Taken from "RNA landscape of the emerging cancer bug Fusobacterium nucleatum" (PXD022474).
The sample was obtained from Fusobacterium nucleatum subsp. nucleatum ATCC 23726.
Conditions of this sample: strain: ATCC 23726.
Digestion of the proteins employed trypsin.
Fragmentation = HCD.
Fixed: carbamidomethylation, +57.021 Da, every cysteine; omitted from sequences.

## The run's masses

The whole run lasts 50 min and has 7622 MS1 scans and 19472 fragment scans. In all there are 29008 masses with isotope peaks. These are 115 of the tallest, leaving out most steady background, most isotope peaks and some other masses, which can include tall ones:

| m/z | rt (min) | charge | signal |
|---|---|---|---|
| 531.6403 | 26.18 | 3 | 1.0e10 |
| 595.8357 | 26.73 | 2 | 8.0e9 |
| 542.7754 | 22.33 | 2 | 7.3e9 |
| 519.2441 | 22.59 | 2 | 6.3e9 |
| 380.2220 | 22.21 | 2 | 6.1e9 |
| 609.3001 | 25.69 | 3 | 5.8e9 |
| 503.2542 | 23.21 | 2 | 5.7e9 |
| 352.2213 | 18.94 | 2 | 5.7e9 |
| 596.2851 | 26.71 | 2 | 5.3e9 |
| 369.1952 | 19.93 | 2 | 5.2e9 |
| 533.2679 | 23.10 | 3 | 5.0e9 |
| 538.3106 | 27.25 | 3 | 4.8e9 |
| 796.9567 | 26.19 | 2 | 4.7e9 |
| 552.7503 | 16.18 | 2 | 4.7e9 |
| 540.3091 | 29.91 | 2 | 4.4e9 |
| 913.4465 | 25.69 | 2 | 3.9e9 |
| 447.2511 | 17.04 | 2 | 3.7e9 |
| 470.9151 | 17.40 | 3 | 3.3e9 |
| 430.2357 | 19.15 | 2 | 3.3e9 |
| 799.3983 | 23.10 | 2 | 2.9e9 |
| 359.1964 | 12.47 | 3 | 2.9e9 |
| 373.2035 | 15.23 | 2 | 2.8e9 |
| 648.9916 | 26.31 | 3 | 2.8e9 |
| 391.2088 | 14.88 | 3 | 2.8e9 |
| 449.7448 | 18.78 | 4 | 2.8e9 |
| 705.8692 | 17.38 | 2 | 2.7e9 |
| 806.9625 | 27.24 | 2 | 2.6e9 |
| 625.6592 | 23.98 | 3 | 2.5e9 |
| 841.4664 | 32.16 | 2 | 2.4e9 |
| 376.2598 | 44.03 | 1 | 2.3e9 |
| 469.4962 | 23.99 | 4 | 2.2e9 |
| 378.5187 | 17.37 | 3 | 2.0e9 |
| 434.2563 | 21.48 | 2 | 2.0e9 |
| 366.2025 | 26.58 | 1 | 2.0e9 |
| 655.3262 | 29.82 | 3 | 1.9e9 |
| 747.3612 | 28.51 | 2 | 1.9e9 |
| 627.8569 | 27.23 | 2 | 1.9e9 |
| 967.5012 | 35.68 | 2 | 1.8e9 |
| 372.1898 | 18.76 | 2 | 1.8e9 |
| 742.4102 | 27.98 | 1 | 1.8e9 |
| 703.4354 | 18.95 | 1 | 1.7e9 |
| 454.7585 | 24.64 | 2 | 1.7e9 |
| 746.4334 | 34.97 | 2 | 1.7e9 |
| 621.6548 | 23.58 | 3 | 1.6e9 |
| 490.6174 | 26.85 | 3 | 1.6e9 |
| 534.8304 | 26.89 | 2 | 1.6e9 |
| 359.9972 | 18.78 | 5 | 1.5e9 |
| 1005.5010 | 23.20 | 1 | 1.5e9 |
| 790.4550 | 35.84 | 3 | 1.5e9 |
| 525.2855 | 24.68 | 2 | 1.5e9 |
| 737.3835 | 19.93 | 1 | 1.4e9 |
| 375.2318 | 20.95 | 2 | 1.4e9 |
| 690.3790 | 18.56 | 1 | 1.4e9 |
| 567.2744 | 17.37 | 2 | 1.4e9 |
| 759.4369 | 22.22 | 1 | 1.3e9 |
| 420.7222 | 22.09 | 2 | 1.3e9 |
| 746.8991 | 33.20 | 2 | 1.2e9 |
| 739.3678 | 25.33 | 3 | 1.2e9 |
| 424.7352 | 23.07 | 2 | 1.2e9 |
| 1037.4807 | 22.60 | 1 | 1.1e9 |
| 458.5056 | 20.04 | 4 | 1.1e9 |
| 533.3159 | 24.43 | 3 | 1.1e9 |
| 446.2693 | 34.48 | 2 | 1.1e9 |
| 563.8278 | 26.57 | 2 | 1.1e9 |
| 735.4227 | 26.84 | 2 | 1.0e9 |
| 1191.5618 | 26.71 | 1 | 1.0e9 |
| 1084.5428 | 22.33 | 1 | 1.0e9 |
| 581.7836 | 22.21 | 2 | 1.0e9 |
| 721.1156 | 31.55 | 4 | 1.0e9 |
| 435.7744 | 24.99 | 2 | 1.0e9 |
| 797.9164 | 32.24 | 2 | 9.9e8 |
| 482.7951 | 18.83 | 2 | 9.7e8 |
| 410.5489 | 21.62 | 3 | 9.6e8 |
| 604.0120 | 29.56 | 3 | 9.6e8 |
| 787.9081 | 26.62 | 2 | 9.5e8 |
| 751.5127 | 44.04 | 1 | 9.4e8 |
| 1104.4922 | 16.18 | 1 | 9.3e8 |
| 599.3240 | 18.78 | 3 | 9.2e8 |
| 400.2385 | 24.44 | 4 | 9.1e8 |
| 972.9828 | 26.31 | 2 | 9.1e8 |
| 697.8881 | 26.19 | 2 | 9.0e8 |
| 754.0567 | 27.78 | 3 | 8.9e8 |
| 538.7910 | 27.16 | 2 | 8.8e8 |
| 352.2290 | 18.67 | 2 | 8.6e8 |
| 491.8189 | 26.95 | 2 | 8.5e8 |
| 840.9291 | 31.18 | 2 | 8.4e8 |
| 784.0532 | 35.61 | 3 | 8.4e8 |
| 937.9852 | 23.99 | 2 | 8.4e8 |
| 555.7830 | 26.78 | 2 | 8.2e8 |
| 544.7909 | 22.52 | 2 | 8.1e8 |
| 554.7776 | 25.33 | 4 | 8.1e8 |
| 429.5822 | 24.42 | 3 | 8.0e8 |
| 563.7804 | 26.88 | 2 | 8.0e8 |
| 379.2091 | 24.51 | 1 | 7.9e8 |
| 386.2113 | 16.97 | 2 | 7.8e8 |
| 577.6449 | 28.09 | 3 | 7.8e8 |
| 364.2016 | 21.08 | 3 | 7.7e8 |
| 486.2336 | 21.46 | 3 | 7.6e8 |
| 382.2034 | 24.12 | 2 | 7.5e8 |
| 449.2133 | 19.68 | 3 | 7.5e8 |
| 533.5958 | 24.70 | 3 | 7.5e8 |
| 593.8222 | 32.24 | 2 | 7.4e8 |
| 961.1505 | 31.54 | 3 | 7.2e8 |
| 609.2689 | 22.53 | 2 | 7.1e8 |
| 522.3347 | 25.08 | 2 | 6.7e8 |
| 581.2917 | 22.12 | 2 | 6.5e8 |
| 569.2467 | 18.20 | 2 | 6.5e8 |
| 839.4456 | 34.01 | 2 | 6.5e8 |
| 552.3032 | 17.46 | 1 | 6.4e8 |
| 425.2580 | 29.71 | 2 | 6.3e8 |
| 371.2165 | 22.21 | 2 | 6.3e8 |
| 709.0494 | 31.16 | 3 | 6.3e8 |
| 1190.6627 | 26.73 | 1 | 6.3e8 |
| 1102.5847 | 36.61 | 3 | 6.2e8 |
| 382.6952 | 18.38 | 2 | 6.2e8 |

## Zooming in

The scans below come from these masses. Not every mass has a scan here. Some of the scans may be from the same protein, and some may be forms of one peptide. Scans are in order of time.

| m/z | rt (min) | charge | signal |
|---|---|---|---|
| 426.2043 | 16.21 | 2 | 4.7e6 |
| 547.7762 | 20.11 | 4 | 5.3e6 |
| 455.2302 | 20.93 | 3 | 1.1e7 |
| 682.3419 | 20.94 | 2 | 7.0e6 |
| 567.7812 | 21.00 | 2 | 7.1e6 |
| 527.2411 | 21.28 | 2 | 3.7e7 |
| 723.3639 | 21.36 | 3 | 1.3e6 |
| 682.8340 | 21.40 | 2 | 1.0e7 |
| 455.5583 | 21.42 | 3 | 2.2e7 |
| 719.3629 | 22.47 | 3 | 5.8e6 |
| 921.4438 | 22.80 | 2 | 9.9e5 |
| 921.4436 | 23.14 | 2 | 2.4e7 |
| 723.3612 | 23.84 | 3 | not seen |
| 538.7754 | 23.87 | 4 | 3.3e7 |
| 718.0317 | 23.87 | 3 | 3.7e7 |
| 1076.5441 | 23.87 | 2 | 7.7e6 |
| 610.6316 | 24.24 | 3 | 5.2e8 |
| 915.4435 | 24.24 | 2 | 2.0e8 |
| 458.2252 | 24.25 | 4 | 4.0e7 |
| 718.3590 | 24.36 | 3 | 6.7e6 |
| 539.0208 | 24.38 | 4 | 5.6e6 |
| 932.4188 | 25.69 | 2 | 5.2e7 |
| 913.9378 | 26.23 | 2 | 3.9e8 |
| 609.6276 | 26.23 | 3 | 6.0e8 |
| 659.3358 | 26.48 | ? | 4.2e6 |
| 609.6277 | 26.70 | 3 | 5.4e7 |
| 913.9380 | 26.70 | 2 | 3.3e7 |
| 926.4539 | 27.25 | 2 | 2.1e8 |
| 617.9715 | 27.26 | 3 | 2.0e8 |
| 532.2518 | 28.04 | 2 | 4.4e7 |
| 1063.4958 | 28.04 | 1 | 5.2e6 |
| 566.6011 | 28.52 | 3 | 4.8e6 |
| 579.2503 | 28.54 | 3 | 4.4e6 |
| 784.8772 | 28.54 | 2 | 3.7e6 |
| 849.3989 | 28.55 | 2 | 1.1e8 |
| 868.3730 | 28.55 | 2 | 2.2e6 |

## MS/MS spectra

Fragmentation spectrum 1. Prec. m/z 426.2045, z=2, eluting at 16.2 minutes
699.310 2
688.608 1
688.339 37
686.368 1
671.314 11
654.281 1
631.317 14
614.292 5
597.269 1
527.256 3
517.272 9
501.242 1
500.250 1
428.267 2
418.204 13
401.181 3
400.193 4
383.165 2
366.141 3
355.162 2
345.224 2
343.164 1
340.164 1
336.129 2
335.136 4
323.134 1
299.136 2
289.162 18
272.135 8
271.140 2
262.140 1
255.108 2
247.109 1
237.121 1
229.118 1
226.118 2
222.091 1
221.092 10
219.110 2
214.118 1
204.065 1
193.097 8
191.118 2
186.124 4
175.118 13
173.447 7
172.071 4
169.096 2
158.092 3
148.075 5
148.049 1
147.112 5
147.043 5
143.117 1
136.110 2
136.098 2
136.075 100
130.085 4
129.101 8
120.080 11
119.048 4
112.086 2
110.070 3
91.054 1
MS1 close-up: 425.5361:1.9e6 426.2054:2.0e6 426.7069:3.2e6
Proposed peptides:
1. YGNVENR [99%]
From: Major outer membrane protein (HMPREF0397_1003, D5RCR8)
Peaks accounted for: 112.086 [imm. R-17]; 136.075 [imm. Y]; 158.092 [y1-17]; 172.071 [internal GN]; 175.118 [y1]; 186.124 [internal NV-28]; 193.097 [a2]; 214.118 [internal NV]; 221.092 [b2]; 229.118 [internal VE]; 271.140 [internal GNV]; 272.135 [y2-17]; 289.162 [y2]; 335.136 [b3]; 343.164 [internal NVE]; 400.193 [y3-18]; 401.181 [y3-17]; 418.204 [y3]; 500.250 [y4-17]; 517.272 [y4]; 614.292 [y5-17]; 631.317 [y5]; 671.314 [y6-17]; 688.339 [y6]

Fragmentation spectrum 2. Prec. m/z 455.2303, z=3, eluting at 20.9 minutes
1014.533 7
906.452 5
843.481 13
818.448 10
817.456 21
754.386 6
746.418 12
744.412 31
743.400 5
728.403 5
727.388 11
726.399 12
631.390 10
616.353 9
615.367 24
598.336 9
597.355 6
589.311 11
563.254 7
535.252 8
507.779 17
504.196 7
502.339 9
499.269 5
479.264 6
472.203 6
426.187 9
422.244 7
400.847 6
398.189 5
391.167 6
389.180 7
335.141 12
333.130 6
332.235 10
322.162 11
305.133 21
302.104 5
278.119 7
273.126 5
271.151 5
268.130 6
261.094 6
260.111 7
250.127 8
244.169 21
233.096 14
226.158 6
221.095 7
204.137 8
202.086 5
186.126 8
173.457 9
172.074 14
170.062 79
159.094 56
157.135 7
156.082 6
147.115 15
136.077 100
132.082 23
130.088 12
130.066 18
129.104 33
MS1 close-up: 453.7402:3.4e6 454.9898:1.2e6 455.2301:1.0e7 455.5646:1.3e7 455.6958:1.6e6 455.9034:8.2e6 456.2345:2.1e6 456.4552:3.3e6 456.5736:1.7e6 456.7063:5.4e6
Proposed peptides:
1. WYGNVENRTPK [99%]
From: Major outer membrane protein (HMPREF0397_1003, D5RCR8)
Peaks accounted for: 129.104 [y1-18]; 130.088 [y1-17]; 136.077 [imm. Y]; 147.115 [y1]; 159.094 [imm. W]; 172.074 [internal GN]; 221.095 [internal YG]; 226.158 [y2-18]; 244.169 [y2]; 322.162 [a2]; 335.141 [internal YGN]; 422.244 [y7^2]; 479.264 [y8^2]; 499.269 [y9-17^2]; 504.196 [b4-17]; 507.779 [y9^2]; 589.311 [y10^2]; 597.355 [y5-18]; 598.336 [y5-17]; 615.367 [y5]; 726.399 [y6-18]; 727.388 [y6-17]; 744.412 [y6]; 843.481 [y7]

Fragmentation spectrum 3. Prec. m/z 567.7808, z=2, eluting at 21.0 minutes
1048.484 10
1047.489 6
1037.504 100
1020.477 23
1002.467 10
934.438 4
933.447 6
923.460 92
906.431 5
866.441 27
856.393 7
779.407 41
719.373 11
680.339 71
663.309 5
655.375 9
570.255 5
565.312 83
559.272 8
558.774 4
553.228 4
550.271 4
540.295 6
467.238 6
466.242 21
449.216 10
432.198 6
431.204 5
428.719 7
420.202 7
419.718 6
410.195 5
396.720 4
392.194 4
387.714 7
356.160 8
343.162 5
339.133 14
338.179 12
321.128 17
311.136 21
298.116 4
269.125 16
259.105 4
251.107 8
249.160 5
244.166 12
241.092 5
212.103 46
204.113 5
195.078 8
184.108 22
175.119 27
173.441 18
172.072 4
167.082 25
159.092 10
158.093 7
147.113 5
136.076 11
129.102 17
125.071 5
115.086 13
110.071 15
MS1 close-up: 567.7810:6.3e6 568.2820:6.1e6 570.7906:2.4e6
Proposed peptides:
1. PNGSVDVQYR [99%]
From: Major outer membrane protein (HMPREF0397_1003, D5RCR8)
Peaks accounted for: 136.076 [imm. Y]; 158.093 [y1-17]; 172.072 [internal NG]; 175.119 [y1]; 184.108 [a2]; 195.078 [b2-17]; 212.103 [b2]; 241.092 [internal NGS-18]; 259.105 [internal NGS]; 269.125 [b3]; 339.133 [b4-17]; 343.162 [internal DVQ]; 356.160 [b4]; 449.216 [y3-17]; 466.242 [y3]; 553.228 [b6-17]; 558.774 [precursor-18^2]; 559.272 [precursor-17^2]; 565.312 [y4]; 570.255 [b6]; 663.309 [y5-17]; 680.339 [y5]; 779.407 [y6]; 866.441 [y7]; 906.431 [y8-17]; 923.460 [y8]; 1020.477 [y9-17]; 1037.504 [y9]

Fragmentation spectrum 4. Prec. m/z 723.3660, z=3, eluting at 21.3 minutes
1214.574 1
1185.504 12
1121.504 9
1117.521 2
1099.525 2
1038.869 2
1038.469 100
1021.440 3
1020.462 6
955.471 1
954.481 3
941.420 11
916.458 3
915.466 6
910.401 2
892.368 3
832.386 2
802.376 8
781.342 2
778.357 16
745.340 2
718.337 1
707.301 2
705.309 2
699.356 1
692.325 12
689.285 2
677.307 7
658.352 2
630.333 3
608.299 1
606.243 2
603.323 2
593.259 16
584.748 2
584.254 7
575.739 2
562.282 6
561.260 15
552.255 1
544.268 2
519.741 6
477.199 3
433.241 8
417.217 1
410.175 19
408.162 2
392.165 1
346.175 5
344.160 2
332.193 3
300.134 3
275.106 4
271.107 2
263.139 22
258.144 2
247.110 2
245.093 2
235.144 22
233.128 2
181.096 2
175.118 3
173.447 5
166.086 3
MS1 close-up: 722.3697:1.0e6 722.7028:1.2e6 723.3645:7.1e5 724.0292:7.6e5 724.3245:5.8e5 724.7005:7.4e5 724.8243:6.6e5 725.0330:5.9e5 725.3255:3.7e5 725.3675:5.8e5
Proposed peptides:
1. TPKKEDPASPW[Oxidation]LGDNVNAGR [40%]
2. other [60%]
From: Major outer membrane protein (HMPREF0397_1003, D5RCR8), if the peptide is right
Peaks accounted for: 175.118 [y1]; 181.096 [b2-18]; 417.217 [y4]; 630.333 [y6]; 699.356 [b6]; 745.340 [y7]; 802.376 [y8]; 915.466 [y9]; 954.481 [b9]; 1099.525 [y10-18]; 1117.521 [y10]; 1214.574 [y11]

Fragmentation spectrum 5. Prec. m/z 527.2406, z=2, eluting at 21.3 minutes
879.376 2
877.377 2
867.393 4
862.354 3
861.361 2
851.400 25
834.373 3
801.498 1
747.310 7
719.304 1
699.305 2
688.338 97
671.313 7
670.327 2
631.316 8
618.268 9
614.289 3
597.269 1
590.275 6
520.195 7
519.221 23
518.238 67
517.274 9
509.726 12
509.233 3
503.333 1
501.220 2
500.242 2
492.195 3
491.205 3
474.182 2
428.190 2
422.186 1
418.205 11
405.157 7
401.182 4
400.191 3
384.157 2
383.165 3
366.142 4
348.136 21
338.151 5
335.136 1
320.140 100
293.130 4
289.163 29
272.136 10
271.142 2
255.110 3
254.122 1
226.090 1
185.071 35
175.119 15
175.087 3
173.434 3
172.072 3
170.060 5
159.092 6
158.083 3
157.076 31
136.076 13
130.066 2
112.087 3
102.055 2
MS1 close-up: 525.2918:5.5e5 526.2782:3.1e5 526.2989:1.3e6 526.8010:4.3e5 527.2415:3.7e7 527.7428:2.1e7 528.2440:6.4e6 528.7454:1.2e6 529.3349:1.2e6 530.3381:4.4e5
Relative to scan 1, this peptide measures about 202.07 Da heavier. Shared peaks include scan 1's y1, y2, y3, y4, y5 and y6.
Proposed peptides:
1. W[Oxidation]YGNVENR [75%]
2. other [25%]
From: Major outer membrane protein (HMPREF0397_1003, D5RCR8), if the peptide is right
Peaks accounted for: 102.055 [imm. E]; 112.087 [imm. R-17]; 136.076 [imm. Y]; 159.092 [imm. W]; 172.072 [internal GN]; 175.087 [a1]; 175.119 [y1]; 271.142 [internal GNV]; 272.136 [y2-17]; 289.163 [y2]; 335.136 [internal YGN]; 338.151 [a2]; 348.136 [b2-18]; 366.142 [b2]; 400.191 [y3-18]; 401.182 [y3-17]; 405.157 [b3-18]; 418.205 [y3]; 500.242 [y4-17]; 517.274 [y4]; 518.238 [precursor-18^2]; 614.289 [y5-17]; 618.268 [b5-18]; 631.316 [y5]; 670.327 [y6-18]; 671.313 [y6-17]; 688.338 [y6]; 747.310 [b6-18]; 834.373 [y7-17]; 851.400 [y7]; 861.361 [b7-18]

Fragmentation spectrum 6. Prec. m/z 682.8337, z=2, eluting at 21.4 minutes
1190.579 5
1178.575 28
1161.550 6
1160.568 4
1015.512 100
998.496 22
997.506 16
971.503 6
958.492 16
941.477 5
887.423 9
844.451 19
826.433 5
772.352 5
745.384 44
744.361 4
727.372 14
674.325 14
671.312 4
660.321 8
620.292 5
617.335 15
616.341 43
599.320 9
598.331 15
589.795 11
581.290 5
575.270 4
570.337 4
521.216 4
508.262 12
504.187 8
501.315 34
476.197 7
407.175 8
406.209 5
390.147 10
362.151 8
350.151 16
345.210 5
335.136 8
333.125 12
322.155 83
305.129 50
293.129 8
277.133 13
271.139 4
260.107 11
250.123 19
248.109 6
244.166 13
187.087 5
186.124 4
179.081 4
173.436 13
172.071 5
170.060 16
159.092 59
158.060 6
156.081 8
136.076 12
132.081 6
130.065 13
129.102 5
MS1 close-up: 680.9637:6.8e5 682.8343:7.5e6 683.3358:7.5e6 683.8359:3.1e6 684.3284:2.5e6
Against scan 2, the neutral mass is about 0.98 Da heavier. Shared peaks include scan 2's y2. Shifted by that mass, divided by the ion's charge: scan 2's y5 to 616.341, y6 to 745.384, y7 to 844.451, y9^2 to 508.262, y10^2 to 589.795.
Proposed peptides:
1. WYGNVEN[Deamidated]RTPK [99%]
From: Major outer membrane protein (HMPREF0397_1003, D5RCR8)
Peaks accounted for: 129.102 [y1-18]; 136.076 [imm. Y]; 159.092 [imm. W]; 172.071 [internal GN]; 244.166 [y2]; 271.139 [internal GNV]; 322.155 [a2]; 335.136 [internal YGN]; 345.210 [y3]; 350.151 [b2]; 407.175 [b3]; 501.315 [y4]; 504.187 [b4-17]; 508.262 [y9^2]; 521.216 [b4]; 581.290 [y10-17^2]; 589.795 [y10^2]; 598.331 [y5-18]; 599.320 [y5-17]; 616.341 [y5]; 620.292 [b5]; 674.325 [precursor-17^2]; 727.372 [y6-18]; 745.384 [y6]; 826.433 [y7-18]; 844.451 [y7]; 941.477 [y8-17]; 958.492 [y8]; 997.506 [y9-18]; 998.496 [y9-17]; 1015.512 [y9]; 1160.568 [y10-18]; 1161.550 [y10-17]; 1178.575 [y10]

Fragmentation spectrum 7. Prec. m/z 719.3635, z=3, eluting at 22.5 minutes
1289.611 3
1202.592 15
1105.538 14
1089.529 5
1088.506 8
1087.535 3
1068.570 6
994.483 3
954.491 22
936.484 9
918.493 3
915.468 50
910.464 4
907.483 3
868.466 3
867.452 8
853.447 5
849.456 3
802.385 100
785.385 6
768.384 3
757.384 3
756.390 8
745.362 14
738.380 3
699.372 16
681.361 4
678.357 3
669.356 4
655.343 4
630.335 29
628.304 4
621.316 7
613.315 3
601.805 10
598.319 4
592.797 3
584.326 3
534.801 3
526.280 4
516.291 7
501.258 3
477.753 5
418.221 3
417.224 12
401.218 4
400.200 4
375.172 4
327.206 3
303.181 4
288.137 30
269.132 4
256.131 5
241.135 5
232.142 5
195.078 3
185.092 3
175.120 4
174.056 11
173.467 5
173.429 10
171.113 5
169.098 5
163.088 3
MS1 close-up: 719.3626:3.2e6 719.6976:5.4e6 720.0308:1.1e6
Proposed peptides:
1. TPKKEDPASPW[Trp->Kynurenin]LGDNVNAGR [90%]
From: Major outer membrane protein (HMPREF0397_1003, D5RCR8)
Peaks accounted for: 169.098 [internal PA]; 171.113 [a2]; 175.120 [y1]; 185.092 [internal SP]; 232.142 [y2]; 256.131 [internal PAS]; 288.137 [internal PW[Trp->Kynurenin]]; 303.181 [y3]; 327.206 [b3]; 400.200 [y4-17]; 401.218 [internal PW[Trp->Kynurenin]L]; 417.224 [y4]; 477.753 [b9^2]; 516.291 [y5]; 526.280 [b10^2]; 592.797 [y11-18^2]; 598.319 [internal PKKED]; 601.805 [y11^2]; 613.315 [y6-17]; 621.316 [b11^2]; 630.335 [y6]; 669.356 [b12-17^2]; 681.361 [b6-18]; 699.372 [b6]; 745.362 [y7]; 802.385 [y8]; 849.456 [b8-18]; 867.452 [b8]; 915.468 [y9]; 936.484 [b9-18]; 954.491 [b9]; 1087.535 [y10-18]; 1088.506 [y10-17]; 1105.538 [y10]; 1202.592 [y11]; 1289.611 [y12]

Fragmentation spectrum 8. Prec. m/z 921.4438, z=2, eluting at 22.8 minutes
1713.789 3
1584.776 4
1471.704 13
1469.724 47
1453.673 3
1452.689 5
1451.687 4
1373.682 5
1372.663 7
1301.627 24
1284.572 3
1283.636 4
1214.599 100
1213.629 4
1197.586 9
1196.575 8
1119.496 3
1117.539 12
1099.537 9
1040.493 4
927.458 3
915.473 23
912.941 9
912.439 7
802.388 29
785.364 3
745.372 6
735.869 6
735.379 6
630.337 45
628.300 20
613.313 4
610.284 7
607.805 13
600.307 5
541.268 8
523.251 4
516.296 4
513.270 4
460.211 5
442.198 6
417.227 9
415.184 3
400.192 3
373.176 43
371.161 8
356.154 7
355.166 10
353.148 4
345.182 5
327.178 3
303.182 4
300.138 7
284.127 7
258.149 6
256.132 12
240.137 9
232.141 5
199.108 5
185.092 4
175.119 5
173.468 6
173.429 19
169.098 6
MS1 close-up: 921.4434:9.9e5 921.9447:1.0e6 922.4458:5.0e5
Against scan 7, this peptide measures about 314.20 Da lighter. Recurring here: that scan's y2, y3, y4, y5, y6, y7, y8 and y9.
Proposed peptides:
1. KEDPASPW[Oxidation]LGDNVNAGR [90%]
From: Major outer membrane protein (HMPREF0397_1003, D5RCR8)
Peaks accounted for: 169.098 [internal PA]; 175.119 [y1]; 232.141 [y2]; 240.137 [b2-18]; 256.132 [internal PAS]; 258.149 [b2]; 284.127 [internal DPA]; 300.138 [internal PW[Oxidation]]; 303.182 [y3]; 345.182 [a3]; 355.166 [b3-18]; 356.154 [b3-17]; 371.161 [internal DPAS]; 373.176 [b3]; 400.192 [y4-17]; 417.227 [y4]; 513.270 [a5]; 516.296 [y5]; 523.251 [b5-18]; 541.268 [b5]; 600.307 [a6]; 607.805 [y11^2]; 610.284 [b6-18]; 613.313 [y6-17]; 628.300 [b6]; 630.337 [y6]; 735.379 [y14^2]; 745.372 [y7]; 785.364 [y8-17]; 802.388 [y8]; 912.439 [precursor-18^2]; 912.941 [precursor-17^2]; 915.473 [y9]; 1040.493 [b9]; 1099.537 [y10-18]; 1117.539 [y10]; 1196.575 [y11-18]; 1197.586 [y11-17]; 1214.599 [y11]; 1283.636 [y12-18]; 1284.572 [y12-17]; 1301.627 [y12]; 1372.663 [y13]; 1451.687 [y14-18]; 1452.689 [y14-17]; 1469.724 [y14]; 1584.776 [y15]; 1713.789 [y16]

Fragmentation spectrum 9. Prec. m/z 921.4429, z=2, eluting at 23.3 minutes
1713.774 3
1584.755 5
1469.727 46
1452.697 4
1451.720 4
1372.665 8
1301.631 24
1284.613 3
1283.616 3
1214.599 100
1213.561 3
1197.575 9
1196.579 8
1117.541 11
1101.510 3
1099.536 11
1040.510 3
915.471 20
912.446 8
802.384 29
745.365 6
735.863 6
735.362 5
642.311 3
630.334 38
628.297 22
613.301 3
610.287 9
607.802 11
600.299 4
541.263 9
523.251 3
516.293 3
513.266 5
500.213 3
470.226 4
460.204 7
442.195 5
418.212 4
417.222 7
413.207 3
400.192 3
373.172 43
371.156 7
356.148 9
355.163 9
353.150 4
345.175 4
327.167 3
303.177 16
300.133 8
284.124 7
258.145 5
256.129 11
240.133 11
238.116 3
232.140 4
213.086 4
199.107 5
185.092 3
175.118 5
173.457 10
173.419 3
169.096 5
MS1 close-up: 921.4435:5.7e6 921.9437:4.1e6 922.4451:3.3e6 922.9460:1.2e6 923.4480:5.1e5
The same precursor as scan 8. The peaks in common include that scan's y11, y11^2, y12, y13, y14, y14^2, y15 and y16.
Proposed peptides:
1. KEDPASPW[Oxidation]LGDNVNAGR [90%]
From: Major outer membrane protein (HMPREF0397_1003, D5RCR8)
Peaks accounted for: 175.118 [y1]; 185.092 [internal SP]; 213.086 [internal DP]; 232.140 [y2]; 240.133 [b2-18]; 256.129 [internal PAS]; 258.145 [b2]; 284.124 [internal DPA]; 300.133 [internal PW[Oxidation]]; 303.177 [y3]; 345.175 [a3]; 355.163 [b3-18]; 356.148 [b3-17]; 371.156 [internal DPAS]; 373.172 [b3]; 400.192 [y4-17]; 417.222 [y4]; 470.226 [b4]; 513.266 [a5]; 516.293 [y5]; 523.251 [b5-18]; 541.263 [b5]; 600.299 [a6]; 607.802 [y11^2]; 610.287 [b6-18]; 613.301 [y6-17]; 628.297 [b6]; 630.334 [y6]; 642.311 [y12-18^2]; 735.362 [y14^2]; 735.863 [y14^2 iso1]; 745.365 [y7]; 802.384 [y8]; 912.446 [precursor-18^2]; 915.471 [y9]; 1040.510 [b9]; 1099.536 [y10-18]; 1117.541 [y10]; 1196.579 [y11-18]; 1197.575 [y11-17]; 1214.599 [y11]; 1283.616 [y12-18]; 1284.613 [y12-17]; 1301.631 [y12]; 1372.665 [y13]; 1451.720 [y14-18]; 1452.697 [y14-17]; 1469.727 [y14]; 1584.755 [y15]; 1713.774 [y16]

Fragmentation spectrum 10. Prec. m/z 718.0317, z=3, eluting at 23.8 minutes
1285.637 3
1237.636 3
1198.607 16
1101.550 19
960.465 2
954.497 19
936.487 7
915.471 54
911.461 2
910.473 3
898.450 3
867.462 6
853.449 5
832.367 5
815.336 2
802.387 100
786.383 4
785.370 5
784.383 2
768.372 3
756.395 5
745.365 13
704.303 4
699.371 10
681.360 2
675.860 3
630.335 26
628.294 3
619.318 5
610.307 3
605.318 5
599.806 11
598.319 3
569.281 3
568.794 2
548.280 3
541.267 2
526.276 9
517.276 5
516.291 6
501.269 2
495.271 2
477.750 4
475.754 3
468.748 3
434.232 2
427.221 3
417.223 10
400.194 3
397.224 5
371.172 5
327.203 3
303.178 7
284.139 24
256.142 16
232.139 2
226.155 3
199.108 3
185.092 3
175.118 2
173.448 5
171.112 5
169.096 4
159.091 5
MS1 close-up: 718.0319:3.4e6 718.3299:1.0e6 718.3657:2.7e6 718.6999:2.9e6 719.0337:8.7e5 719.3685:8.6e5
Against scan 7, this peptide measures about 4.00 Da lighter. Shared peaks include that scan's y2, y3, y4, y5, y6, y7, y8 and y9. Shifted by that mass, divided by the ion's charge: that scan's b11^2 to 619.318, y10 to 1101.550, y11 to 1198.607, y11^2 to 599.806, y12 to 1285.637.
Proposed peptides:
1. TPKKEDPASPWLGDNVNAGR [99%]
From: Major outer membrane protein (HMPREF0397_1003, D5RCR8)
Peaks accounted for: 159.091 [imm. W]; 169.096 [internal PA]; 171.112 [a2]; 175.118 [y1]; 185.092 [internal SP]; 199.108 [b2]; 226.155 [internal PK]; 232.139 [y2]; 284.139 [internal PW]; 303.178 [y3]; 327.203 [b3]; 371.172 [internal SPW]; 397.224 [internal PWL]; 400.194 [y4-17]; 417.223 [y4]; 434.232 [b8^2]; 468.748 [b9-18^2]; 477.750 [b9^2]; 501.269 [internal KKED]; 516.291 [y5]; 517.276 [b10-18^2]; 526.276 [b10^2]; 598.319 [internal PKKED]; 599.806 [y11^2]; 610.307 [b11-18^2]; 619.318 [b11^2]; 630.335 [y6]; 675.860 [b12^2]; 681.360 [b6-18]; 699.371 [b6]; 745.365 [y7]; 784.383 [y8-18]; 802.387 [y8]; 867.462 [b8]; 898.450 [y9-17]; 915.471 [y9]; 936.487 [b9-18]; 954.497 [b9]; 1101.550 [y10]; 1198.607 [y11]; 1237.636 [b11]; 1285.637 [y12]

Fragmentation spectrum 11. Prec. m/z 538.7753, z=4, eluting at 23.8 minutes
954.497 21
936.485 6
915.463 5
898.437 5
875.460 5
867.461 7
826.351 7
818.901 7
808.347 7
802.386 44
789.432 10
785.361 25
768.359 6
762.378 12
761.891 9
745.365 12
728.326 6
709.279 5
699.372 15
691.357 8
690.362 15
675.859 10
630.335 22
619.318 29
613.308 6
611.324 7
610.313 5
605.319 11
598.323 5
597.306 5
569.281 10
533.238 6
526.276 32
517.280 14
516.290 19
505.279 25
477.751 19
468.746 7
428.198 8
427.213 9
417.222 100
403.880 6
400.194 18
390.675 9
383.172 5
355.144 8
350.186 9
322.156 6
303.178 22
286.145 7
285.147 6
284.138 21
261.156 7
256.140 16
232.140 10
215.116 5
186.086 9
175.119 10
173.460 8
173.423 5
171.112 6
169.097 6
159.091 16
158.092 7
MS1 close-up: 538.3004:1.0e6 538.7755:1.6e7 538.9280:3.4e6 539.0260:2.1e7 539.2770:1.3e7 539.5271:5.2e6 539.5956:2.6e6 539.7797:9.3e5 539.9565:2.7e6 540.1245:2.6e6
Same neutral mass as scan 10, in a different charge state and at about the same time. Recurring here: scan 10's y2, y3, y4, y5, y6, y7, y8 and y9.
Proposed peptides:
1. TPKKEDPASPWLGDNVNAGR [99%]
From: Major outer membrane protein (HMPREF0397_1003, D5RCR8)
Peaks accounted for: 158.092 [y1-17]; 159.091 [imm. W]; 169.097 [internal PA]; 171.112 [a2]; 175.119 [y1]; 186.086 [internal NA]; 215.116 [y2-17]; 232.140 [y2]; 284.138 [internal PW]; 303.178 [y3]; 350.186 [b6^2]; 400.194 [y4-17]; 417.222 [y4]; 468.746 [b9-18^2]; 477.751 [b9^2]; 516.290 [y5]; 517.280 [b10-18^2]; 526.276 [b10^2]; 598.323 [internal PKKED]; 610.313 [b11-18^2]; 613.308 [y6-17]; 619.318 [b11^2]; 630.335 [y6]; 675.859 [b12^2]; 699.372 [b6]; 728.326 [y7-17]; 745.365 [y7]; 761.891 [b14^2]; 785.361 [y8-17]; 802.386 [y8]; 818.901 [b15^2]; 867.461 [b8]; 898.437 [y9-17]; 915.463 [y9]; 936.485 [b9-18]; 954.497 [b9]

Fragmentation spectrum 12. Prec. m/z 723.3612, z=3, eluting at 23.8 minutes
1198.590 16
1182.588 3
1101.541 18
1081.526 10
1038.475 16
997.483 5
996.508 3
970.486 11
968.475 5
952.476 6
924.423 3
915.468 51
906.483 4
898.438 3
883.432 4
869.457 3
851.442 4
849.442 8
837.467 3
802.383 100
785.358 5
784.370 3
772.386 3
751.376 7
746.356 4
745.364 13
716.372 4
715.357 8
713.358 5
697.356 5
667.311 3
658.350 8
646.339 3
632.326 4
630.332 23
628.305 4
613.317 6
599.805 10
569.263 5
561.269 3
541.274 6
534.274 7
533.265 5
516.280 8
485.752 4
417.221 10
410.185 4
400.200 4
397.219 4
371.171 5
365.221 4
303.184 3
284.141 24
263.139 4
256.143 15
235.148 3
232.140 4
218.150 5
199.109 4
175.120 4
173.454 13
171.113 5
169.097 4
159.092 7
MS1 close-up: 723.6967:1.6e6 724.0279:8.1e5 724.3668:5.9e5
Proposed peptides: no reliable match

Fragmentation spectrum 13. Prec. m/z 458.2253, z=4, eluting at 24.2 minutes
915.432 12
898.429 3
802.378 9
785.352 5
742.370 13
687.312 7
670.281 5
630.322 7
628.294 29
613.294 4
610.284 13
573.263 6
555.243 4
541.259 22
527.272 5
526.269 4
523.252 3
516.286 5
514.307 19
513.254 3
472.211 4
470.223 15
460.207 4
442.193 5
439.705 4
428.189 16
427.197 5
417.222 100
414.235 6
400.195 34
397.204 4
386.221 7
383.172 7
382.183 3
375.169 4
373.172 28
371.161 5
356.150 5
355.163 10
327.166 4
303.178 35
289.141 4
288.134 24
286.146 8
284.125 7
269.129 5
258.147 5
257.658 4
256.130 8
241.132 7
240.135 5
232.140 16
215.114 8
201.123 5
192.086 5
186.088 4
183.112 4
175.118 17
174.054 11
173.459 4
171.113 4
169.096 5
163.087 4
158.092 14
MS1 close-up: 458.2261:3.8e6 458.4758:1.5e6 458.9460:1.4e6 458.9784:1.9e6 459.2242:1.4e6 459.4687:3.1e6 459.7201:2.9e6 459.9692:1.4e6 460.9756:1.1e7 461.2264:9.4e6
Against scan 7, the neutral mass is about 326.20 Da lighter. Recurring here: that scan's y1, y2, y3, y4, y5, y6 and y8. Moved by the same mass: that scan's b6 to 373.172 (b3 here), b8 to 541.259 (b5 here), b9 to 628.294 (b6 here).
Proposed peptides:
1. KEDPASPW[Trp->Kynurenin]LGDNVNAGR [85%]
2. other [15%]
From: Major outer membrane protein (HMPREF0397_1003, D5RCR8)
Peaks accounted for: 158.092 [y1-17]; 169.096 [internal PA]; 171.113 [internal LG]; 175.118 [y1]; 186.088 [internal NA]; 215.114 [y2-17]; 232.140 [y2]; 240.135 [b2-18]; 256.130 [internal PAS]; 258.147 [b2]; 284.125 [internal DPA]; 286.146 [y3-17]; 288.134 [internal PW[Trp->Kynurenin]]; 303.178 [y3]; 355.163 [b3-18]; 356.150 [b3-17]; 373.172 [b3]; 375.169 [internal SPW[Trp->Kynurenin]]; 400.195 [y4-17]; 417.222 [y4]; 470.223 [b4]; 516.286 [y5]; 523.252 [b5-18]; 541.259 [b5]; 573.263 [internal PW[Trp->Kynurenin]LGD]; 610.284 [b6-18]; 613.294 [y6-17]; 628.294 [b6]; 630.322 [y6]; 687.312 [internal PW[Trp->Kynurenin]LGDN]; 785.352 [y8-17]; 802.378 [y8]; 898.429 [y9-17]; 915.432 [b8]

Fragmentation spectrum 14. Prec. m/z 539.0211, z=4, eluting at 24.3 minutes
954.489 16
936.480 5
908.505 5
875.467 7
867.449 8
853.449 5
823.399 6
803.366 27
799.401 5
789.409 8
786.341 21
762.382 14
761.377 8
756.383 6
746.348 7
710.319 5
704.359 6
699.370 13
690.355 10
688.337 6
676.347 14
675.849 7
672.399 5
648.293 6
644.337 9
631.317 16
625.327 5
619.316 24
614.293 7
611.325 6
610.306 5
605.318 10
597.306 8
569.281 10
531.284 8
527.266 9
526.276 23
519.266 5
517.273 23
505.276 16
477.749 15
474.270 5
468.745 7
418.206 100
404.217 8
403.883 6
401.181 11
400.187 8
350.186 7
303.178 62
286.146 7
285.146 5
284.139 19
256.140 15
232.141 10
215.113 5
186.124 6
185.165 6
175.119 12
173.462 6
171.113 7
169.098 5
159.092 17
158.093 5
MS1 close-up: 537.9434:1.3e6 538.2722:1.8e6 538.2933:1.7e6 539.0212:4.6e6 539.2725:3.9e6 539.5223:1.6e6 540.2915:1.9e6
Against scan 10, the neutral mass is about 0.98 Da heavier. Shared peaks include scan 10's b6, b9, b9^2, b10^2, b11^2, y1, y2 and y3. Shifted by that mass: scan 10's y4 to 418.206, y5 to 517.273, y6 to 631.317, y7 to 746.348, y8 to 803.366.
Proposed peptides:
1. TPKKEDPASPWLGDNVN[Deamidated]AGR [99%]
From: Major outer membrane protein (HMPREF0397_1003, D5RCR8)
Peaks accounted for: 158.093 [y1-17]; 159.092 [imm. W]; 169.098 [internal PA]; 171.113 [a2]; 175.119 [y1]; 215.113 [y2-17]; 232.141 [y2]; 284.139 [internal PW]; 303.178 [y3]; 350.186 [b6^2]; 401.181 [y4-17]; 418.206 [y4]; 468.745 [b9-18^2]; 477.749 [b9^2]; 517.273 [y5]; 526.276 [b10^2]; 610.306 [b11-18^2]; 614.293 [y6-17]; 619.316 [b11^2]; 631.317 [y6]; 699.370 [b6]; 746.348 [y7]; 786.341 [y8-17]; 803.366 [y8]; 936.480 [b9-18]; 954.489 [b9]

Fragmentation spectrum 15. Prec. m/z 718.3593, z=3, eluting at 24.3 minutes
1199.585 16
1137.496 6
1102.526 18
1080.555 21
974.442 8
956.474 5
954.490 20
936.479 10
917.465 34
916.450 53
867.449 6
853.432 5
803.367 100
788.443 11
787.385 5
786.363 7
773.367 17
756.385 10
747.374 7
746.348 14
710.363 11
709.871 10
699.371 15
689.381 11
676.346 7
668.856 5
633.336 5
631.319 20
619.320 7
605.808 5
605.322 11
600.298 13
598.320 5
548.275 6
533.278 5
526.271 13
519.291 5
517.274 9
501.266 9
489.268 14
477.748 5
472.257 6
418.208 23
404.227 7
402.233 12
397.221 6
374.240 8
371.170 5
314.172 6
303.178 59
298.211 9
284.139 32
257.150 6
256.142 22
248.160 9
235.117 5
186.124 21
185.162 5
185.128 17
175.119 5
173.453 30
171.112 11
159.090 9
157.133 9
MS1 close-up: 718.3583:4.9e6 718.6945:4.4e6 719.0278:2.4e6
The same neutral mass as scan 14, in a different charge state and at about the same time. Shared peaks include that scan's b11^2, y1, y3, y4, y5, y6, y7 and y8.
Proposed peptides:
1. TPKKEDPASPWLGDNVN[Deamidated]AGR [99%]
From: Major outer membrane protein (HMPREF0397_1003, D5RCR8)
Peaks accounted for: 159.090 [imm. W]; 171.112 [a2]; 175.119 [y1]; 284.139 [internal PW]; 303.178 [y3]; 371.170 [internal SPW]; 418.208 [y4]; 477.748 [b9^2]; 501.266 [internal KKED]; 517.274 [y5]; 526.271 [b10^2]; 598.320 [internal PKKED]; 600.298 [y11^2]; 619.320 [b11^2]; 631.319 [y6]; 699.371 [b6]; 746.348 [y7]; 803.367 [y8]; 867.449 [b8]; 916.450 [y9]; 936.479 [b9-18]; 954.490 [b9]; 1102.526 [y10]; 1199.585 [y11]

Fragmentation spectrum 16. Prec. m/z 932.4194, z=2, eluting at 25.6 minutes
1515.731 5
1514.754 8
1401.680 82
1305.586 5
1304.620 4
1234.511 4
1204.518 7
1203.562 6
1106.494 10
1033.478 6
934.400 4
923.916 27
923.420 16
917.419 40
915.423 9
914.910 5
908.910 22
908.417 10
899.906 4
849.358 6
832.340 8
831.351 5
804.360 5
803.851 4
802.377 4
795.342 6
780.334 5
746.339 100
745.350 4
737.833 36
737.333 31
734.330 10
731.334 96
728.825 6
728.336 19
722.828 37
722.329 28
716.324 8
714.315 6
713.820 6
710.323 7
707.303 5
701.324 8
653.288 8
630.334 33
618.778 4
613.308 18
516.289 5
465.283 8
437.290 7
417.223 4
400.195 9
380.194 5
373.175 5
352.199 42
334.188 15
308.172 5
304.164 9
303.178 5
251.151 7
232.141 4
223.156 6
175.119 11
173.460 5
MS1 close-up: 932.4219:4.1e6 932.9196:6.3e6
Proposed peptides: no reliable match

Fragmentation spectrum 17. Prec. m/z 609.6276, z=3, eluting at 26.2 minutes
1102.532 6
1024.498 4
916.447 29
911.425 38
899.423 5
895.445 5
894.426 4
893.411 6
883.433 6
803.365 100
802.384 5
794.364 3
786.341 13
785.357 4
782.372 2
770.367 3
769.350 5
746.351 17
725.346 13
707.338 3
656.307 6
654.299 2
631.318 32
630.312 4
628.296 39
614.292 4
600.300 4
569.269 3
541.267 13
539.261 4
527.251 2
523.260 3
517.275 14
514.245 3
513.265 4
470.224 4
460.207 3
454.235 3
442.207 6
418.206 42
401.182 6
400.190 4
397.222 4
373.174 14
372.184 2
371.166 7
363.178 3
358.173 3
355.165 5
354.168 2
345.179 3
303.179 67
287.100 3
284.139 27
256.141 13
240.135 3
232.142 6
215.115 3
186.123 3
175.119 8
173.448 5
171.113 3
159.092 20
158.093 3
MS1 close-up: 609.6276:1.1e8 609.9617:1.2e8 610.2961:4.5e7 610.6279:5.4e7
Relative to scan 14, the neutral mass is about 326.19 Da lighter. Shared peaks include scan 14's y1, y2, y3, y4, y5, y6, y7 and y8. Moved by the same mass, divided by the ion's charge: scan 14's b6 to 373.174 (b3 here), b9 to 628.296 (b6 here), b10^2 to 363.178 (b7^2 here).
Proposed peptides:
1. KEDPASPWLGDNVN[Deamidated]AGR [99%]
From: Major outer membrane protein (HMPREF0397_1003, D5RCR8)
Peaks accounted for: 158.093 [y1-17]; 159.092 [imm. W]; 171.113 [internal LG]; 175.119 [y1]; 215.115 [y2-17]; 232.142 [y2]; 240.135 [b2-18]; 284.139 [internal PW]; 287.100 [internal GDN]; 303.179 [y3]; 345.179 [a3]; 354.168 [b7-18^2]; 355.165 [b3-18]; 363.178 [b7^2]; 373.174 [b3]; 397.222 [internal PWL]; 401.182 [y4-17]; 418.206 [y4]; 442.207 [internal ASPW]; 470.224 [b4]; 513.265 [a5]; 517.275 [y5]; 523.260 [b5-18]; 539.261 [internal PASPW]; 541.267 [b5]; 600.300 [y11^2]; 614.292 [y6-17]; 628.296 [b6]; 631.318 [y6]; 707.338 [b7-18]; 725.346 [b7]; 746.351 [y7]; 785.357 [y15^2]; 786.341 [y8-17]; 803.365 [y8]; 883.433 [a8]; 893.411 [b8-18]; 899.423 [y9-17]; 911.425 [b8]; 916.447 [y9]; 1024.498 [b9]; 1102.532 [y10]

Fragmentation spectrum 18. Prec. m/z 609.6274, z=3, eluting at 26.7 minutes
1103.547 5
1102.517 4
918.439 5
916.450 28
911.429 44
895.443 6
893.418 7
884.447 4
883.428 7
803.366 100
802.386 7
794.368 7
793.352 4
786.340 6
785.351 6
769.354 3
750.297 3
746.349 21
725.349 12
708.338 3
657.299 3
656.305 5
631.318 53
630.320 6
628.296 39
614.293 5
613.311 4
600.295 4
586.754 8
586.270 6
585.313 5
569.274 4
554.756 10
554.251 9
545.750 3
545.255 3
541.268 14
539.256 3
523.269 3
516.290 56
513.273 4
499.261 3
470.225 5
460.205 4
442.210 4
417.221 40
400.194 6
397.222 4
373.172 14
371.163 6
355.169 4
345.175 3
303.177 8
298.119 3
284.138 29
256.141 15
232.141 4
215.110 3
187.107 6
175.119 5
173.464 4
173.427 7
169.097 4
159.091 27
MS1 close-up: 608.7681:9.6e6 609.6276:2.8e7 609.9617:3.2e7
Same precursor as scan 17. A modification may sit on another residue here, which would move the fragments between the two sites. The peaks in common include scan 17's y1, y2, y3, y6, y7, y8, y9 and y11^2.
Proposed peptides:
1. KEDPASPWLGDN[Deamidated]VNAGR [99%]
From: Major outer membrane protein (HMPREF0397_1003, D5RCR8)
Peaks accounted for: 159.091 [imm. W]; 169.097 [internal PA]; 175.119 [y1]; 232.141 [y2]; 284.138 [internal PW]; 303.177 [y3]; 345.175 [a3]; 373.172 [b3]; 397.222 [internal PWL]; 400.194 [y4-17]; 417.221 [y4]; 442.210 [internal ASPW]; 470.225 [b4]; 499.261 [y5-17]; 516.290 [y5]; 541.268 [b5]; 569.274 [internal PWLGD]; 600.295 [y11^2]; 614.293 [y6-17]; 628.296 [b6]; 631.318 [y6]; 725.349 [b7]; 746.349 [y7]; 785.351 [y8-18]; 786.340 [y8-17]; 803.366 [y8]; 883.428 [a8]; 893.418 [b8-18]; 911.429 [b8]; 916.450 [y9]

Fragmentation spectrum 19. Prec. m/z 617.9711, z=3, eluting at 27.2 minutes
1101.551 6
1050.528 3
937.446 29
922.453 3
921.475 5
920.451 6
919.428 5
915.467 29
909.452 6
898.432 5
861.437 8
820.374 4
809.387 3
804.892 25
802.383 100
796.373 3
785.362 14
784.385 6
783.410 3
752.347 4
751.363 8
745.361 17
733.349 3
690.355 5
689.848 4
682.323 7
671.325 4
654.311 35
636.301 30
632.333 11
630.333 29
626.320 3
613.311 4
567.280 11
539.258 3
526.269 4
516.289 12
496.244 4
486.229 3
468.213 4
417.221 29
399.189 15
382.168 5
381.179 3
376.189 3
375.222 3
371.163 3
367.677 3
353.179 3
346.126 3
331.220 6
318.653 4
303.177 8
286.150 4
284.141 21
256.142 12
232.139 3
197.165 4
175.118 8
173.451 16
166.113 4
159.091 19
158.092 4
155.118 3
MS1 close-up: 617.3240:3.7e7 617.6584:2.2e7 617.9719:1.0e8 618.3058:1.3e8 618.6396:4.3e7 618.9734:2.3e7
Relative to scan 8, this peptide measures about 10.02 Da heavier. Shared peaks include that scan's y2, y3, y4, y5, y6, y7, y8 and y9. Shifted by that mass: that scan's b9 to 1050.528.
Proposed peptides:
1. [Delta:H(2)C(2)]-KEDPASPWLGDNVNAGR [90%]
From: Major outer membrane protein (HMPREF0397_1003, D5RCR8)
Peaks accounted for: 155.118 [b1]; 158.092 [y1-17]; 159.091 [imm. W]; 175.118 [y1]; 232.139 [y2]; 284.141 [b5^2]; 286.150 [y3-17]; 303.177 [y3]; 318.653 [b6-18^2]; 367.677 [b7-17^2]; 376.189 [b7^2]; 381.179 [b3-18]; 399.189 [b3]; 417.221 [y4]; 496.244 [b4]; 516.289 [y5]; 567.280 [b5]; 613.311 [y6-17]; 626.320 [a6]; 630.333 [y6]; 636.301 [b6-18]; 654.311 [b6]; 733.349 [b7-18]; 745.361 [y7]; 751.363 [b7]; 785.362 [y8-17]; 802.383 [y8]; 898.432 [y9-17]; 909.452 [a8]; 915.467 [y9]; 919.428 [b8-18]; 937.446 [b8]; 1050.528 [b9]; 1101.551 [y10]

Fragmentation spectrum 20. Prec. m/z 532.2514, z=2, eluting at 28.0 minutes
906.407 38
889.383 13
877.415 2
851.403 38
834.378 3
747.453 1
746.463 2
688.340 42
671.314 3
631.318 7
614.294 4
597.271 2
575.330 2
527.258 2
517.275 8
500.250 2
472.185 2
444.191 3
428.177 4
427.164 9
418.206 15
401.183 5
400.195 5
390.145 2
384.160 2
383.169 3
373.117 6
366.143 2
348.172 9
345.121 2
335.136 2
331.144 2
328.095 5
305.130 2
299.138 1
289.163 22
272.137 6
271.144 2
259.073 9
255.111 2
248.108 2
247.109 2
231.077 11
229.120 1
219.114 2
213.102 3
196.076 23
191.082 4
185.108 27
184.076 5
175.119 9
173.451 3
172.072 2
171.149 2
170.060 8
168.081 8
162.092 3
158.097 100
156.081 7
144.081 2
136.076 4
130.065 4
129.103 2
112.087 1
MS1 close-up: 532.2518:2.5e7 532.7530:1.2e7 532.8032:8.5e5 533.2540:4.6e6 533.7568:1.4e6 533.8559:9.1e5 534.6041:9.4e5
Compared with scan 1, the neutral mass is about 212.09 Da heavier. The peaks in common include scan 1's y1, y2, y3, y4, y5 and y6.
Proposed peptides:
1. [Delta:H(2)C(2)]-WYGNVENR [90%]
From: Major outer membrane protein (HMPREF0397_1003, D5RCR8)
Peaks accounted for: 112.087 [imm. R-17]; 136.076 [imm. Y]; 172.072 [internal GN]; 175.119 [y1]; 185.108 [a1]; 213.102 [b1]; 229.120 [internal VE]; 272.137 [y2-17]; 289.163 [y2]; 335.136 [internal YGN]; 348.172 [a2]; 400.195 [y3-18]; 401.183 [y3-17]; 418.206 [y3]; 500.250 [y4-17]; 517.275 [y4]; 614.294 [y5-17]; 631.318 [y5]; 671.314 [y6-17]; 688.340 [y6]; 834.378 [y7-17]; 851.403 [y7]; 889.383 [b7]

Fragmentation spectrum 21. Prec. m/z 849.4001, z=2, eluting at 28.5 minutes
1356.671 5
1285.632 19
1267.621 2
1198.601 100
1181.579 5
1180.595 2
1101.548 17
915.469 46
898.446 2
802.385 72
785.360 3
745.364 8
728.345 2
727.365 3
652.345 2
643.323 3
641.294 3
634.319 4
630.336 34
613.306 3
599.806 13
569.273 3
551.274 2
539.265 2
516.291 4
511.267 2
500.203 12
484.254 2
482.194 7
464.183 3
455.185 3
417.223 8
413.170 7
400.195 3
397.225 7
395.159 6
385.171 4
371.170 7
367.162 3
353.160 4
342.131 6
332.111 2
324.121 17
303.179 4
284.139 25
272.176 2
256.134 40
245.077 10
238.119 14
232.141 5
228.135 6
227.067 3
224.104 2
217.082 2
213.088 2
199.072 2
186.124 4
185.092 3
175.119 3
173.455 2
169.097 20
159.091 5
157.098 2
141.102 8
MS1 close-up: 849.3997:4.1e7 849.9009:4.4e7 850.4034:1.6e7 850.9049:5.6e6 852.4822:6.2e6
Compared with scan 11, the neutral mass is about 454.29 Da lighter. Shared peaks include scan 11's y2, y3, y4, y5, y6, y7, y8 and y9. Moved by the same mass: that scan's b6 to 245.077 (b2 here), b8 to 413.170 (b4 here), b9 to 500.203 (b5 here).
Proposed peptides:
1. EDPASPWLGDNVNAGR [99%]
From: Major outer membrane protein (HMPREF0397_1003, D5RCR8)
Peaks accounted for: 141.102 [internal PA-28]; 157.098 [internal SP-28]; 159.091 [imm. W]; 169.097 [internal PA]; 175.119 [y1]; 185.092 [internal SP]; 213.088 [internal DP]; 217.082 [a2]; 227.067 [b2-18]; 232.141 [y2]; 245.077 [b2]; 284.139 [internal PW]; 303.179 [y3]; 324.121 [b3-18]; 342.131 [b3]; 353.160 [internal SPW-18]; 371.170 [internal SPW]; 385.171 [a4]; 395.159 [b4-18]; 397.225 [internal PWL]; 400.195 [y4-17]; 413.170 [b4]; 417.223 [y4]; 482.194 [b5-18]; 484.254 [internal SPWL]; 500.203 [b5]; 516.291 [y5]; 539.265 [internal PASPW]; 551.274 [y10^2]; 569.273 [internal PWLGD]; 599.806 [y11^2]; 613.306 [y6-17]; 630.336 [y6]; 634.319 [y12-18^2]; 643.323 [y12^2]; 652.345 [internal PASPWL]; 727.365 [y14^2]; 745.364 [y7]; 785.360 [y8-17]; 802.385 [y8]; 898.446 [y9-17]; 915.469 [y9]; 1101.548 [y10]; 1180.595 [y11-18]; 1181.579 [y11-17]; 1198.601 [y11]; 1267.621 [y12-18]; 1285.632 [y12]; 1356.671 [y13]

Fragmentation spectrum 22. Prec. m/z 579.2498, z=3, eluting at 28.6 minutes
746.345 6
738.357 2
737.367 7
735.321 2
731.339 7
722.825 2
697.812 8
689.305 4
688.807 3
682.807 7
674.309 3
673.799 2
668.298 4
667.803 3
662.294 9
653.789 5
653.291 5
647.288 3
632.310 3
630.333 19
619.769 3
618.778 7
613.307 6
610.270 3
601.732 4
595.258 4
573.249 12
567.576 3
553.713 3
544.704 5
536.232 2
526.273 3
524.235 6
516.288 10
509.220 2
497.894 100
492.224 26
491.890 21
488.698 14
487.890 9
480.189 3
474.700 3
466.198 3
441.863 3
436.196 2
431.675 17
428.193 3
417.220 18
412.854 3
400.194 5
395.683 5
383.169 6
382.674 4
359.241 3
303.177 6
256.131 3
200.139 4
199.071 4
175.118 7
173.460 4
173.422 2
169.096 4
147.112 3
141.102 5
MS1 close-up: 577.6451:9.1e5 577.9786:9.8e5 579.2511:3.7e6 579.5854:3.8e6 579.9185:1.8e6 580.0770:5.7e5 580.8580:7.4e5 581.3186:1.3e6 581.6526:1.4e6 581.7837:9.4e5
Against scan 21, this peptide measures about 37.94 Da heavier. Shared peaks include scan 21's y1, y3, y4, y5 and y6. Moved by the same mass, divided by the ion's charge: that scan's y11^2 to 618.778, y12^2 to 662.294, y14^2 to 746.345.
Proposed peptides:
1. EDPASPWLGDNVNAGR and a calcium ion in place of two protons (+37.947 Da), position not fixed by the fragments [90%]
From: Major outer membrane protein (HMPREF0397_1003, D5RCR8)
Peaks accounted for: 175.118 [y1]; 256.131 [internal PAS]; 303.177 [y3]; 400.194 [y4-17]; 417.220 [y4]; 497.894 [y14^3]; 516.288 [y5]; 573.249 [precursor-18^3]; 610.270 [y11-17^2]; 613.307 [y6-17]; 618.778 [y11^2]; 630.333 [y6]; 653.291 [y12-18^2]; 653.789 [y12-17^2]; 662.294 [y12^2]; 688.807 [y13-18^2]; 689.305 [y13-17^2]; 697.812 [y13^2]; 746.345 [y14^2]

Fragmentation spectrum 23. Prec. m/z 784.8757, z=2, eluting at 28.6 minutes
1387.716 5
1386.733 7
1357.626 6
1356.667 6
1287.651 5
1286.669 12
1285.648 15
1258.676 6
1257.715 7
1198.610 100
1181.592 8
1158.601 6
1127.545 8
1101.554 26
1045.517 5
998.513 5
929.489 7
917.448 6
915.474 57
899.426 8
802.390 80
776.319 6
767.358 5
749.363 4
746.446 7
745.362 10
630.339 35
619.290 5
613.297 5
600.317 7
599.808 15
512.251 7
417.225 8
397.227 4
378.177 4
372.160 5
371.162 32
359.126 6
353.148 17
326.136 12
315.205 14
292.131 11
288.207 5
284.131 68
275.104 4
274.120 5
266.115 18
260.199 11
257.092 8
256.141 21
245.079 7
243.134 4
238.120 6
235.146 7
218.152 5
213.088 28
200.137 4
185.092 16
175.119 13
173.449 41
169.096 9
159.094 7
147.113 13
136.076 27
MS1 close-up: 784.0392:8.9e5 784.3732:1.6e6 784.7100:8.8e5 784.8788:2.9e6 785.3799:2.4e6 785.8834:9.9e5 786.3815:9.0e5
Relative to scan 21, the neutral mass is about 129.05 Da lighter. The two peak together, so the shorter may have broken off the longer in the ion source. Recurring here: that scan's y7, y8, y9, y10, y11, y11^2, y12 and y13. Shifted by that mass: scan 21's b3 to 213.088 (b2 here), b5 to 371.162 (b4 here).
Proposed peptides:
1. DPASPWLGDNVNAGR [99%]
From: Major outer membrane protein (HMPREF0397_1003, D5RCR8)
Peaks accounted for: 159.094 [imm. W]; 175.119 [y1]; 185.092 [a2]; 213.088 [b2]; 266.115 [b3-18]; 284.131 [b3]; 353.148 [b4-18]; 371.162 [b4]; 397.227 [internal PWL]; 417.225 [y4]; 599.808 [y11^2]; 630.339 [y6]; 745.362 [y7]; 749.363 [b7-18]; 802.390 [y8]; 915.474 [y9]; 1101.554 [y10]; 1181.592 [y11-17]; 1198.610 [y11]; 1285.648 [y12]; 1356.667 [y13]

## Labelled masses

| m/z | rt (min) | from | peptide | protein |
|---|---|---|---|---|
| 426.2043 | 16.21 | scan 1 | YGNVENR | Major outer membrane protein (D5RCR8) |
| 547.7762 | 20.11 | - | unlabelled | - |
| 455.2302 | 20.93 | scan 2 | WYGNVENRTPK | Major outer membrane protein (D5RCR8) |
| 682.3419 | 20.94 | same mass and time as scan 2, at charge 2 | WYGNVENRTPK | Major outer membrane protein (D5RCR8) |
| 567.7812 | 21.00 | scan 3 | PNGSVDVQYR | Major outer membrane protein (D5RCR8) |
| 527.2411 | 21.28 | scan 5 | W[Oxidation]YGNVENR (uncertain) | Major outer membrane protein (D5RCR8), if the peptide is right |
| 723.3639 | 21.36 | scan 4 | TPKKEDPASPW[Oxidation]LGDNVNAGR (only a guess) | Major outer membrane protein (D5RCR8), if the peptide is right |
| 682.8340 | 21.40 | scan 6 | WYGNVEN[Deamidated]RTPK | Major outer membrane protein (D5RCR8) |
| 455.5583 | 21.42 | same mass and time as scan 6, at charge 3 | WYGNVEN[Deamidated]RTPK | Major outer membrane protein (D5RCR8) |
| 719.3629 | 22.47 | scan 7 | TPKKEDPASPW[Trp->Kynurenin]LGDNVNAGR | Major outer membrane protein (D5RCR8) |
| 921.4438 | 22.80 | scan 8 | KEDPASPW[Oxidation]LGDNVNAGR | Major outer membrane protein (D5RCR8) |
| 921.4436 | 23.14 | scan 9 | KEDPASPW[Oxidation]LGDNVNAGR | Major outer membrane protein (D5RCR8) |
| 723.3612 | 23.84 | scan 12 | unlabelled | - |
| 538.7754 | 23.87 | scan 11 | TPKKEDPASPWLGDNVNAGR | Major outer membrane protein (D5RCR8) |
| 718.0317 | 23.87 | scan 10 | TPKKEDPASPWLGDNVNAGR | Major outer membrane protein (D5RCR8) |
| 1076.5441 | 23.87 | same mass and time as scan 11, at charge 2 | TPKKEDPASPWLGDNVNAGR | Major outer membrane protein (D5RCR8) |
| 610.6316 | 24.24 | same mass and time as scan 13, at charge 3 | KEDPASPW[Trp->Kynurenin]LGDNVNAGR | Major outer membrane protein (D5RCR8) |
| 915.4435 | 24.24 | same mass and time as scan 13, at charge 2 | KEDPASPW[Trp->Kynurenin]LGDNVNAGR | Major outer membrane protein (D5RCR8) |
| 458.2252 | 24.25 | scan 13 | KEDPASPW[Trp->Kynurenin]LGDNVNAGR | Major outer membrane protein (D5RCR8) |
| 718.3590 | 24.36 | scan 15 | TPKKEDPASPWLGDNVN[Deamidated]AGR | Major outer membrane protein (D5RCR8) |
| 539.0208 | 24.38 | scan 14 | TPKKEDPASPWLGDNVN[Deamidated]AGR | Major outer membrane protein (D5RCR8) |
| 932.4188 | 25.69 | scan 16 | unlabelled | - |
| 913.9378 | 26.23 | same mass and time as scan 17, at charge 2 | KEDPASPWLGDNVN[Deamidated]AGR | Major outer membrane protein (D5RCR8) |
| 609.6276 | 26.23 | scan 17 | KEDPASPWLGDNVN[Deamidated]AGR | Major outer membrane protein (D5RCR8) |
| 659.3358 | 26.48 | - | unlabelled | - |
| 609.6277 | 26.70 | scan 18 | KEDPASPWLGDN[Deamidated]VNAGR | Major outer membrane protein (D5RCR8) |
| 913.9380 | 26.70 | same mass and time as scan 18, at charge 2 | KEDPASPWLGDN[Deamidated]VNAGR | Major outer membrane protein (D5RCR8) |
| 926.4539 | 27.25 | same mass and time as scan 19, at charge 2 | [Delta:H(2)C(2)]-KEDPASPWLGDNVNAGR | Major outer membrane protein (D5RCR8) |
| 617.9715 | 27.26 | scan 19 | [Delta:H(2)C(2)]-KEDPASPWLGDNVNAGR | Major outer membrane protein (D5RCR8) |
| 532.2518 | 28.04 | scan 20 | [Delta:H(2)C(2)]-WYGNVENR | Major outer membrane protein (D5RCR8) |
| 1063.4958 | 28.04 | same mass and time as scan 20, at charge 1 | [Delta:H(2)C(2)]-WYGNVENR | Major outer membrane protein (D5RCR8) |
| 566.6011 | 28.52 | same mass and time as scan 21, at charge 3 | EDPASPWLGDNVNAGR | Major outer membrane protein (D5RCR8) |
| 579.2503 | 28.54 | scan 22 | EDPASPWLGDNVNAGR, carrying a calcium ion in place of two protons (+37.947 Da) at an undetermined site | Major outer membrane protein (D5RCR8) |
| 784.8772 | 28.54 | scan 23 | DPASPWLGDNVNAGR | Major outer membrane protein (D5RCR8) |
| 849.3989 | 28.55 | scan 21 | EDPASPWLGDNVNAGR | Major outer membrane protein (D5RCR8) |
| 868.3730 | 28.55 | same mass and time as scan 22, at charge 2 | EDPASPWLGDNVNAGR with a calcium ion in place of two protons (+37.947 Da); the site is not settled | Major outer membrane protein (D5RCR8) |

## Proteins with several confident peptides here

- Scans 1, 2, 3, 6, 7, 8, 9, 10, 11, 13, 14, 15, 17, 18, 19, 20, 21, 22 and 23: 8 peptides of Major outer membrane protein (HMPREF0397_1003, D5RCR8). These scans cover residues 56-93 of its 368 residues. Scans 4 and 5 may belong here too.